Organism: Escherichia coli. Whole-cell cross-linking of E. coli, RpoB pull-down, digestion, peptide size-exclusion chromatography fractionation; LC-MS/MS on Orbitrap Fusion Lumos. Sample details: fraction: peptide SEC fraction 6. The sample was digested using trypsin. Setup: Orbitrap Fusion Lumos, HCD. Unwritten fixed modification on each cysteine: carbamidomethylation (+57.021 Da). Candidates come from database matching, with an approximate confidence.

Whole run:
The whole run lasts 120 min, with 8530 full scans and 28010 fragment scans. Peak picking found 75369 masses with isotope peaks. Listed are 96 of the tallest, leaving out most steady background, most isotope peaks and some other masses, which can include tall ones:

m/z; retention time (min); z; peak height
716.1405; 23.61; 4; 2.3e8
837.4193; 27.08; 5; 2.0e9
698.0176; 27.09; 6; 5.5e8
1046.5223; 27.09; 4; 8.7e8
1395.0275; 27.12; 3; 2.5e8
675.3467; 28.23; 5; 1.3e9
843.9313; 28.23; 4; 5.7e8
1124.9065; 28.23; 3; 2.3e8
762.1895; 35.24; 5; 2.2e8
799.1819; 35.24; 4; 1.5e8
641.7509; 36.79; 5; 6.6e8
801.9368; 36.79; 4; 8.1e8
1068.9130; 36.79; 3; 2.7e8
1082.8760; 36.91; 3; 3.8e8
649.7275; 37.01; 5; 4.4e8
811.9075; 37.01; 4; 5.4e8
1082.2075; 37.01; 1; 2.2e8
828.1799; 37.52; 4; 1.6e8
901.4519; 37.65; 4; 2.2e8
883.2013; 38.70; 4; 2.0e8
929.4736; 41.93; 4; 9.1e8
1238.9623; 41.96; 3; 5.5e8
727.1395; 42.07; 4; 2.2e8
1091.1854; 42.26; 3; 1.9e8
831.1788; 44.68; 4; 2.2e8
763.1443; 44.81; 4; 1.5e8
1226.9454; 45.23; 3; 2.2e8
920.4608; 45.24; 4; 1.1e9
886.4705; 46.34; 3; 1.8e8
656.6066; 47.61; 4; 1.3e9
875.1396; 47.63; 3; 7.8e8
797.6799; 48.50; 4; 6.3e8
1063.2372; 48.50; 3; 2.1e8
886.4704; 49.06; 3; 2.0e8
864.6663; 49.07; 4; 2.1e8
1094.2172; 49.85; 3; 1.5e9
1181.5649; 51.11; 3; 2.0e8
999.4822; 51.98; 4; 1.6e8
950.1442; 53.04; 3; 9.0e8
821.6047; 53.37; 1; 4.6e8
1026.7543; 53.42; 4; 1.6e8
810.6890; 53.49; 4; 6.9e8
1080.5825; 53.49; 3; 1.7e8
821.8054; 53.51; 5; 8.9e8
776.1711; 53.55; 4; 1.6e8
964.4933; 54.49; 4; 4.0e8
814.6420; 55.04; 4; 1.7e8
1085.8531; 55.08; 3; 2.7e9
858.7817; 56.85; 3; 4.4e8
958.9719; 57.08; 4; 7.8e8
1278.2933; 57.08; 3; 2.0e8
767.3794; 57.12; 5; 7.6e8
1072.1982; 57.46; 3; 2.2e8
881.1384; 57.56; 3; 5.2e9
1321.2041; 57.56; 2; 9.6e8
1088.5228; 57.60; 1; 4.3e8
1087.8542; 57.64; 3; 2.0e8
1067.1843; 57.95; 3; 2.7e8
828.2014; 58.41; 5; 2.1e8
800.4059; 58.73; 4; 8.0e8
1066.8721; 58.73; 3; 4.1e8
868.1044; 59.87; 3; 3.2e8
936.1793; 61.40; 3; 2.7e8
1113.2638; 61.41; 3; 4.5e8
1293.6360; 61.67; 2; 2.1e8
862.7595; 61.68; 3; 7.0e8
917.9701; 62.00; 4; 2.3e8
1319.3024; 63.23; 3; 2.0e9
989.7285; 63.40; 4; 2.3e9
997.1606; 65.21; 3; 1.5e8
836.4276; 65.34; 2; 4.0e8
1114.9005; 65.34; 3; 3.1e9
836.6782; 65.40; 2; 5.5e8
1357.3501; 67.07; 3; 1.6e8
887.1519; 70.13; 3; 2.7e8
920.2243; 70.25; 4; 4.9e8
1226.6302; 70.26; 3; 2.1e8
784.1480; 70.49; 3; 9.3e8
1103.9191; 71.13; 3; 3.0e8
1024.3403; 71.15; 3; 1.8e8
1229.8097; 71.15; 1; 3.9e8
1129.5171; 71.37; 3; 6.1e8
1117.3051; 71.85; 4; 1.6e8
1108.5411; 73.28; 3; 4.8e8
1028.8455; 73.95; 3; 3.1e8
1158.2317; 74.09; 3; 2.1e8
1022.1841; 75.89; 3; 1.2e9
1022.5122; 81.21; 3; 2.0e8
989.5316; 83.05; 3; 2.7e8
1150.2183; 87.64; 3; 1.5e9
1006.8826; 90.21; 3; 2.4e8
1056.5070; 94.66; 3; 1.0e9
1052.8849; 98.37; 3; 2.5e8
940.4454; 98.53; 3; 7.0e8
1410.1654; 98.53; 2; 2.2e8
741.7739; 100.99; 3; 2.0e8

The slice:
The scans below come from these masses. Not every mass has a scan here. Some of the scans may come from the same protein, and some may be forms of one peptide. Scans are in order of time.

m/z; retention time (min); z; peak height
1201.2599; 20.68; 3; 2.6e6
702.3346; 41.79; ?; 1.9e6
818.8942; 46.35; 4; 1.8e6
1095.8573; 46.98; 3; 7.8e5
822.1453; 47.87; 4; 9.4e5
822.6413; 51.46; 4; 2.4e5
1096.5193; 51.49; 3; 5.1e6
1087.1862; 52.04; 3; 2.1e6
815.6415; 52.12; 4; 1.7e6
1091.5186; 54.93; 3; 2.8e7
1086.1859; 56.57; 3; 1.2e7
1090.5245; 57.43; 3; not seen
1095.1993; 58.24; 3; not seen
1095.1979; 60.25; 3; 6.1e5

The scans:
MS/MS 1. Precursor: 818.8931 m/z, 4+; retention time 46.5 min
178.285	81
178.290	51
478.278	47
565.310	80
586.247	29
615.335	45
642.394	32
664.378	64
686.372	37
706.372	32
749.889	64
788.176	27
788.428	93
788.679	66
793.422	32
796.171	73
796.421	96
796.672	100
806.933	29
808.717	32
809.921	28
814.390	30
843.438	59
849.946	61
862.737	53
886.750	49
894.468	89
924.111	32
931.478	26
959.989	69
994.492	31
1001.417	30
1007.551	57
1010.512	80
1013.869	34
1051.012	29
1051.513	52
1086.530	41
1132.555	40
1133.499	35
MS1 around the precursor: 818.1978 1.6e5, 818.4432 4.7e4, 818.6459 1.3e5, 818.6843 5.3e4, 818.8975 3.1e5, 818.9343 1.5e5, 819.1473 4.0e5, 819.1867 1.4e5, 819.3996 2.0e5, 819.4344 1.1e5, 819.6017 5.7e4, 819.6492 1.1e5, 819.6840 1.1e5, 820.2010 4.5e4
Interpreted peaks:
mz,ion
478.278,y4
565.310,y5
586.247,b6
664.378,y6
793.422,y7
814.390,parent-17^4
843.438,y15^2
894.468,y8
1001.417,b11
1007.551,y9
1051.012,y18^2
1051.513,y18^2+i
1086.530,y19^2
Suggested sequence: GDGEQVAGGETVANWDPHTM[Oxidation]PVITEVSGFVR isolated at M+1
How sure: tentative
Protein: DNA-directed RNA polymerase subunit beta' (rpoC, P0A8T8), if the peptide is right

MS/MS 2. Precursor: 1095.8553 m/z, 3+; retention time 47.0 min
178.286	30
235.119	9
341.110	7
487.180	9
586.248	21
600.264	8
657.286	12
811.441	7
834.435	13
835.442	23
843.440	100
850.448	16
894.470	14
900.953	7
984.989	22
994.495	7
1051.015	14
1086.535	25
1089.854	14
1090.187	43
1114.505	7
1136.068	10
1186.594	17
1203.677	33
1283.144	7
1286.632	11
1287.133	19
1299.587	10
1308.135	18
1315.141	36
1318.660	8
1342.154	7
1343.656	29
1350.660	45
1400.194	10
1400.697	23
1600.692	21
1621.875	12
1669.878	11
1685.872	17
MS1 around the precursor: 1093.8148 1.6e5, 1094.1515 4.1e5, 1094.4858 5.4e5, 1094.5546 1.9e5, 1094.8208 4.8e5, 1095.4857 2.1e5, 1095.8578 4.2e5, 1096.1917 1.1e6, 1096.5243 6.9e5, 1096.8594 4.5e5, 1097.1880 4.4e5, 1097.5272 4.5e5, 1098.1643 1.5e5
Interpreted peaks:
mz,ion
235.119,PH internal
341.110,b4-18
487.180,b5
586.248,b6
657.286,b7
811.441,y15-64^2
834.435,y15-18^2
843.440,y15^2
894.470,y8
900.953,y16^2
984.989,y17-18^2
1051.015,y18^2
1086.535,y19^2
1089.854,parent-18^3
1090.187,parent-17^3
1114.505,b12
1136.068,y20^2
1186.594,y21^2
1203.677,y11
1283.144,y24-64^2
1286.632,y23^2
1287.133,y23^2+i
1299.587,b14
1315.141,y24^2
1318.660,y25-64^2
1342.154,y25-17^2
1350.660,y25^2
1400.194,y26^2
1400.697,y26^2+i
1600.692,b16
1621.875,y15-64
1685.872,y15
Suggested sequence: GDGEQVAGGE[Methyl]TVANWDPHTM[Oxidation]PVITEVSGFVR
How sure: speculative
Protein: DNA-directed RNA polymerase subunit beta' (rpoC, P0A8T8), if the peptide is right

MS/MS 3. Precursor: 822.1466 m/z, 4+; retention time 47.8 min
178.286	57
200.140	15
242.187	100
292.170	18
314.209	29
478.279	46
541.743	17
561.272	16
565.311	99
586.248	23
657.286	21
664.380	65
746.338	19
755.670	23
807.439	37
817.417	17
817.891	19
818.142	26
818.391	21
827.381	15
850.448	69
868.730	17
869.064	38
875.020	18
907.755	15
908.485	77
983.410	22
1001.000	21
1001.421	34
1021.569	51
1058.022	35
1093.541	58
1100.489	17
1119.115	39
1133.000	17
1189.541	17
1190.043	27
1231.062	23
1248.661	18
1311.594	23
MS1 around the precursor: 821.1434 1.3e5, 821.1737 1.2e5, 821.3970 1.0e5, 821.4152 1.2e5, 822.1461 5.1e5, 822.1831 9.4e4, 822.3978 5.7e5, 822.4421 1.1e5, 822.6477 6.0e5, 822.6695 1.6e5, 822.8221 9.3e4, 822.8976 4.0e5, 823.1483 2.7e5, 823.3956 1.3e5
Interpreted peaks:
mz,ion
314.209,VIT internal
478.279,y4
565.311,y5
586.248,b6
657.286,b7
664.380,y6
807.439,y7
817.891,parent-17^4
818.142,parent-17^4+i
818.391,parent-17^4+2i
850.448,y15^2
908.485,y8
983.410,b11-18
1001.000,y17^2
1001.421,b11
1021.569,y9
1058.022,y18^2
1093.541,y19^2
1100.489,b12
1133.000,b22^2
1189.541,b23^2
1190.043,b23^2+i
1231.062,b24-18^2
1311.594,b25^2
Suggested sequence: GDGEQVAGGETVANWDPHTM[Oxidation]PVITE[Methyl]VSGFVR
How sure: speculative
Protein: DNA-directed RNA polymerase subunit beta' (rpoC, P0A8T8), if the peptide is right

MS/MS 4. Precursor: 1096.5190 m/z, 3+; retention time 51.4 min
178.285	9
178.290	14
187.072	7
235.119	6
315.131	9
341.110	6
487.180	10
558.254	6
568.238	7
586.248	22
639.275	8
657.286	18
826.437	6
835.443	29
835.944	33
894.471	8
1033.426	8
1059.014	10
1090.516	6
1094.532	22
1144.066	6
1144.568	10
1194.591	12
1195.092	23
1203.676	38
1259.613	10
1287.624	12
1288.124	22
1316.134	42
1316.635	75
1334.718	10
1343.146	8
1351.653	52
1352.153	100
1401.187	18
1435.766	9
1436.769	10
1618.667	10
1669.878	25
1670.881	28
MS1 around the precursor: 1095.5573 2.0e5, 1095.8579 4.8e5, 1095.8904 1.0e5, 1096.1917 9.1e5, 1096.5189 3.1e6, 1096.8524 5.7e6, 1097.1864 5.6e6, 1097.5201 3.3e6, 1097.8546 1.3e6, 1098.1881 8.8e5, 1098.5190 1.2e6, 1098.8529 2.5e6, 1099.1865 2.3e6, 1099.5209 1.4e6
Interpreted peaks:
mz,ion
187.072,GE internal
235.119,PH internal
315.131,GEQ internal
341.110,b4-18
487.180,b5
558.254,a6
568.238,b6-18
586.248,b6
639.275,b7-18
657.286,b7
826.437,y15-18^2
835.443,y15^2
835.944,y15^2+i
894.471,y8
1059.014,y18^2
1090.516,parent-18^3
1094.532,y19^2
1144.066,y20^2
1144.568,y20^2+i
1194.591,y21^2
1195.092,y21^2+i
1203.676,y11
1287.624,y23^2
1288.124,y23^2+i
1316.134,y24^2
1316.635,y24^2+i
1334.718,y12
1343.146,y25-17^2
1351.653,y25^2
1352.153,y25^2+i
1401.187,y26^2
1435.766,y13
1436.769,y13+i
1618.667,b16
1669.878,y15
1670.881,y15+i
Suggested sequence: GDGEQVAGGETVANW[Dioxidation]DPHTMPVITEVSGFVR
How sure: tentative
Protein: DNA-directed RNA polymerase subunit beta' (rpoC, P0A8T8), if the peptide is right

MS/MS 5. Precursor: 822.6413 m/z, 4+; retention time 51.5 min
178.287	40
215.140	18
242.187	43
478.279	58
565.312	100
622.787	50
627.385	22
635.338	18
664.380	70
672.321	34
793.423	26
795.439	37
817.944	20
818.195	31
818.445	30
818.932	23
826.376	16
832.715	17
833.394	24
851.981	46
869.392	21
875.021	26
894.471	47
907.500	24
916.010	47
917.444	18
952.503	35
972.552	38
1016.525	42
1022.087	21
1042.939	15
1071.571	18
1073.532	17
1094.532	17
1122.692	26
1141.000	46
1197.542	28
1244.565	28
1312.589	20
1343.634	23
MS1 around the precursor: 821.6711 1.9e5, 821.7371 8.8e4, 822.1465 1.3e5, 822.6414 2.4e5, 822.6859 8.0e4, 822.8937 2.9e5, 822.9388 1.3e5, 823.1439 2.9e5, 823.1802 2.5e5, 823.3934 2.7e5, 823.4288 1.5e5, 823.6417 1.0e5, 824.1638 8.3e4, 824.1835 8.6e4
Interpreted peaks:
mz,ion
478.279,y4
565.312,y5
664.380,y6
793.423,y7
894.471,y8
1042.939,b20^2
1094.532,y19^2
1141.000,b22^2
1197.542,b23^2
1312.589,b25^2
Suggested sequence: GDGEQVAGGETVANW[Dioxidation]DPHTMPVITEVSGFVR
How sure: speculative
Not ruled out: GDGEQVAGGETVANWDPHTM[Dioxidation]PVITEVSGFVR [speculative]
Localization is not certain.
Protein: DNA-directed RNA polymerase subunit beta' (rpoC, P0A8T8), if the peptide is right

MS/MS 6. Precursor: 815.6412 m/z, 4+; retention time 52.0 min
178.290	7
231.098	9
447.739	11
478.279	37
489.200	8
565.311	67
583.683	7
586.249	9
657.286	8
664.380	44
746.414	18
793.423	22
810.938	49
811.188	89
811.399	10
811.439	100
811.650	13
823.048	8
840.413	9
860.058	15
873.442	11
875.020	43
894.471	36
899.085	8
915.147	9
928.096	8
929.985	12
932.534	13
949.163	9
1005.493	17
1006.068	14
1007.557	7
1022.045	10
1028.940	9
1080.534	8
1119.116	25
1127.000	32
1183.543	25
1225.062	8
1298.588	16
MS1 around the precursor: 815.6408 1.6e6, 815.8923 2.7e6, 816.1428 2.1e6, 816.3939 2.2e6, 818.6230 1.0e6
Interpreted peaks:
mz,ion
447.739,y8^2
478.279,y4
565.311,y5
586.249,b6
657.286,b7
664.380,y6
793.423,y7
894.471,y8
1007.557,y9
1028.940,b20^2
1080.534,y19^2
1127.000,b22^2
1183.543,b23^2
1225.062,b24-18^2
1298.588,b25^2
Suggested sequence: GDGEQVAGGETVANW[Trp->Kynurenin]DPHTMPVITEVSGFVR
How sure: speculative
Protein: DNA-directed RNA polymerase subunit beta' (rpoC, P0A8T8), if the peptide is right

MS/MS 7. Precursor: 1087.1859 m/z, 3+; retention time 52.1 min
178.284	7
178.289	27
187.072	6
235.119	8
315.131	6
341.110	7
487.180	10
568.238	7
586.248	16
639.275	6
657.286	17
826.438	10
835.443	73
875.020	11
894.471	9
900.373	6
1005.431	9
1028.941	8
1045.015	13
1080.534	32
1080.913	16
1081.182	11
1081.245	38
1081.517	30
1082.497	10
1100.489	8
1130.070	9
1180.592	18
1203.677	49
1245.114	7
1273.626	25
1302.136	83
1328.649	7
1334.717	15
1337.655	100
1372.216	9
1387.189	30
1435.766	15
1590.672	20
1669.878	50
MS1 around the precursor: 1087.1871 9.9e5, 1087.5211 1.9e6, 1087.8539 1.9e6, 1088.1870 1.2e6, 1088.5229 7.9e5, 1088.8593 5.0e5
Interpreted peaks:
mz,ion
187.072,GE internal
235.119,PH internal
315.131,GEQ internal
341.110,b4-18
487.180,b5
568.238,b6-18
586.248,b6
639.275,b7-18
657.286,b7
826.438,y15-18^2
835.443,y15^2
894.471,y8
900.373,b10
1028.941,b20^2
1045.015,y18^2
1080.534,y19^2
1081.182,parent-18^3
1081.517,parent-17^3
1100.489,b12
1130.070,y20^2
1180.592,y21^2
1203.677,y11
1245.114,y22^2
1273.626,y23^2
1302.136,y24^2
1328.649,y25-18^2
1334.717,y12
1337.655,y25^2
1387.189,y26^2
1435.766,y13
1590.672,b16
1669.878,y15
Suggested sequence: GDGEQVAGGETVANW[Trp->Kynurenin]DPHTMPVITEVSGFVR
How sure: tentative
Protein: DNA-directed RNA polymerase subunit beta' (rpoC, P0A8T8), if the peptide is right

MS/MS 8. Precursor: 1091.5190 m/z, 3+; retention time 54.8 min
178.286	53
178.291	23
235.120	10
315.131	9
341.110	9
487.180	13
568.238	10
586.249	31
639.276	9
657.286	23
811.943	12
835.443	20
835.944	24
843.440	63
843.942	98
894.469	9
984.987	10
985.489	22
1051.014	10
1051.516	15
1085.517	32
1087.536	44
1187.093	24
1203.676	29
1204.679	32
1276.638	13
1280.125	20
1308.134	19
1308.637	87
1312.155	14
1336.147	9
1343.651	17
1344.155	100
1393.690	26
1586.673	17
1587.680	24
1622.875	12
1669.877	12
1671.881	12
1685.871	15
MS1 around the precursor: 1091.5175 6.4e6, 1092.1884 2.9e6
Interpreted peaks:
mz,ion
235.120,PH internal
315.131,GEQ internal
341.110,b4-18
487.180,b5
568.238,b6-18
586.249,b6
639.276,b7-18
657.286,b7
843.440,y15^2
843.942,y15^2+i
894.469,y8
984.987,y17-18^2
985.489,y17-17^2
1051.516,y18^2
1085.517,parent-18^3
1187.093,y21^2
1203.676,y11
1204.679,y11+i
1276.638,y24-64^2
1280.125,y23^2
1308.637,y24^2
1312.155,y25-64^2
1344.155,y25^2
1393.690,y26^2
1587.680,b16
1685.871,y15
Suggested sequence: GDGEQVAGGETVAN[Deamidated]WDPHTM[Oxidation]PVITEVSGFVR
How sure: fair
Protein: DNA-directed RNA polymerase subunit beta' (rpoC, P0A8T8), if the peptide is right

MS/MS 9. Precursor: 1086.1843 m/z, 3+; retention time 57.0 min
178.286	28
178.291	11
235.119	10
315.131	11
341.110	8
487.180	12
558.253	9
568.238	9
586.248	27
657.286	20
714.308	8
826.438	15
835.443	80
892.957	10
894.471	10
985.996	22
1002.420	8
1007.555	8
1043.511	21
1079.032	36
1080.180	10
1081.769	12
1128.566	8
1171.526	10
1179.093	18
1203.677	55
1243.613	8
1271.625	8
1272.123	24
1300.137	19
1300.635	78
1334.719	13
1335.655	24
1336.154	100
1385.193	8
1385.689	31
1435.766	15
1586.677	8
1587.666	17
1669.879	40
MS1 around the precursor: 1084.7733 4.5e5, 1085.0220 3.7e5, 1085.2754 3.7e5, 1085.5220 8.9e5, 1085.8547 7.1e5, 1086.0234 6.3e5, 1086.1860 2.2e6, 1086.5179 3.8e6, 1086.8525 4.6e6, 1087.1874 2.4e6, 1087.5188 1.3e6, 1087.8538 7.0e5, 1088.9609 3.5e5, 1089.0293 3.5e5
Interpreted peaks:
mz,ion
235.119,PH internal
315.131,GEQ internal
341.110,b4-18
487.180,b5
558.253,a6
568.238,b6-18
586.248,b6
657.286,b7
714.308,b8
826.438,y15-18^2
835.443,y15^2
892.957,y16^2
894.471,y8
985.996,y17^2
1007.555,y9
1043.511,y18^2
1079.032,y19^2
1080.180,parent-18^3
1128.566,y20^2
1171.526,b13
1179.093,y21^2
1203.677,y11
1243.613,y22^2
1272.123,y23^2
1300.635,y24^2
1334.719,y12
1336.154,y25^2
1385.689,y26^2
1435.766,y13
1587.666,b16
1669.879,y15
Suggested sequence: GDGEQVAGGETVAN[Deamidated]WDPHTMPVITEVSGFVR
How sure: firm
Protein: DNA-directed RNA polymerase subunit beta' (rpoC, P0A8T8)

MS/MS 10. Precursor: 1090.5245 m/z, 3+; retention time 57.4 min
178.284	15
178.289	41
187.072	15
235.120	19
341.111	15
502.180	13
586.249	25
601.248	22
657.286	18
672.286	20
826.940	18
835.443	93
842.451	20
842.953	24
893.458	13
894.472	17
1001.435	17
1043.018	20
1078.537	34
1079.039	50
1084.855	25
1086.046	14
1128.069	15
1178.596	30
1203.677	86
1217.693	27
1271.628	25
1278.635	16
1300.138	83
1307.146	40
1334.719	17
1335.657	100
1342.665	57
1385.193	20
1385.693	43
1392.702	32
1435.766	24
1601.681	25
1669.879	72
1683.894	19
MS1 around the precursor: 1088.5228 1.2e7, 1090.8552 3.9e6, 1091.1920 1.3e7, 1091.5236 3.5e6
Interpreted peaks:
mz,ion
187.072,GE internal
235.120,PH internal
341.111,b4-18
586.249,b6
657.286,b7
835.443,y15^2
894.472,y8
1043.018,y18^2
1078.537,y19^2
1079.039,y19^2+i
1084.855,parent-17^3
1128.069,y20^2
1178.596,y21^2
1203.677,y11
1278.635,y23^2
1307.146,y24^2
1334.719,y12
1342.665,y25^2
1435.766,y13
1669.879,y15
Suggested sequence: GDGEQVAGGE[Methyl]TVANWDPHTMPVITEVSGFVR
How sure: speculative
Protein: DNA-directed RNA polymerase subunit beta' (rpoC, P0A8T8), if the peptide is right

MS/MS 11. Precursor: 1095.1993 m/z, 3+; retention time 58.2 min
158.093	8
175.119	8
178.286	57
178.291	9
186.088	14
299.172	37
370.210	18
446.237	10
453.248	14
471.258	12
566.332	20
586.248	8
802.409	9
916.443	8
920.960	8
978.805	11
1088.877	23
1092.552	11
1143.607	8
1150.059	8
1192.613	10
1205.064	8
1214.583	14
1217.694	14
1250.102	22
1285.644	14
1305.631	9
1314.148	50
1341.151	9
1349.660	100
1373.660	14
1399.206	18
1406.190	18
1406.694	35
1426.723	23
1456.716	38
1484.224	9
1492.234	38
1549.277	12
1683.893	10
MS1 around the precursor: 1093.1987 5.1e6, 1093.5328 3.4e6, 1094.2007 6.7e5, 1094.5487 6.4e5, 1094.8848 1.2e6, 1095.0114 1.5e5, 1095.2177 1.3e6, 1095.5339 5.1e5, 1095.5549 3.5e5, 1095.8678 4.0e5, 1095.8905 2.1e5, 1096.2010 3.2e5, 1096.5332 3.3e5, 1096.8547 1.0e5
Interpreted peaks: none
Suggested sequence: no peptide assigned

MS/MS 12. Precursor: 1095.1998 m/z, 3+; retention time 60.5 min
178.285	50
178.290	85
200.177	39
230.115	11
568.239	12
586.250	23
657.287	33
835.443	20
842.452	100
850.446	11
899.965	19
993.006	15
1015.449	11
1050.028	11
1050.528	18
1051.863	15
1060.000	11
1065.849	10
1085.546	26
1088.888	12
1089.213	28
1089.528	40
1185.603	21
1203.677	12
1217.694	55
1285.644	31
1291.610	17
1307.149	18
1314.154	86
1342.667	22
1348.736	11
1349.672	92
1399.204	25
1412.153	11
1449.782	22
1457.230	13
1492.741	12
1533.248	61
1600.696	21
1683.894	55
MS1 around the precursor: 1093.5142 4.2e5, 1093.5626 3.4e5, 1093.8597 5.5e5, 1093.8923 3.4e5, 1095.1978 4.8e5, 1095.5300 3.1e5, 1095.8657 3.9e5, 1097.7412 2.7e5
Interpreted peaks:
mz,ion
568.239,b6-18
586.250,b6
657.287,b7
842.452,y15^2
899.965,y16^2
993.006,y17^2
1050.028,y18^2
1050.528,y18^2+i
1085.546,y19^2
1089.528,parent-17^3
1185.603,y21^2
1217.694,y11
1285.644,y23^2
1314.154,y24^2
1348.736,y12
1349.672,y25^2
1399.204,y26^2
1449.782,y13
1600.696,b16
1683.894,y15
Suggested sequence: GDGEQVAGGE[Methyl]TVANWDPHTMPVITE[Methyl]VSGFVR
How sure: tentative
Protein: DNA-directed RNA polymerase subunit beta' (rpoC, P0A8T8), if the peptide is right

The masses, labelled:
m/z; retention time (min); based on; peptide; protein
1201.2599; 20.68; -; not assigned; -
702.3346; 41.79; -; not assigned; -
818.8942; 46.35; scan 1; GDGEQVAGGETVANWDPHTM[Oxidation]PVITEVSGFVR isolated at M+1 (only a guess); rpoC, if the peptide is right
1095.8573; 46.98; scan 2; GDGEQVAGGE[Methyl]TVANWDPHTM[Oxidation]PVITEVSGFVR (only a guess); rpoC, if the peptide is right
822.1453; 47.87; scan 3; GDGEQVAGGETVANWDPHTM[Oxidation]PVITE[Methyl]VSGFVR (only a guess); rpoC, if the peptide is right
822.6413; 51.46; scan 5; GDGEQVAGGETVANW[Dioxidation]DPHTMPVITEVSGFVR (only a guess); rpoC, if the peptide is right
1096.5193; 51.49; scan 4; GDGEQVAGGETVANW[Dioxidation]DPHTMPVITEVSGFVR (only a guess); rpoC, if the peptide is right
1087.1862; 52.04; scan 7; GDGEQVAGGETVANW[Trp->Kynurenin]DPHTMPVITEVSGFVR (only a guess); rpoC, if the peptide is right
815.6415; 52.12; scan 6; GDGEQVAGGETVANW[Trp->Kynurenin]DPHTMPVITEVSGFVR (only a guess); rpoC, if the peptide is right
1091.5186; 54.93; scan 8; GDGEQVAGGETVAN[Deamidated]WDPHTM[Oxidation]PVITEVSGFVR (uncertain); rpoC, if the peptide is right
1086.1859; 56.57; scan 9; GDGEQVAGGETVAN[Deamidated]WDPHTMPVITEVSGFVR; rpoC
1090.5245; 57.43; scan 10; GDGEQVAGGE[Methyl]TVANWDPHTMPVITEVSGFVR (only a guess); rpoC, if the peptide is right
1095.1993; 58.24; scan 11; not assigned; -
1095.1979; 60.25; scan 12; GDGEQVAGGE[Methyl]TVANWDPHTMPVITE[Methyl]VSGFVR (only a guess); rpoC, if the peptide is right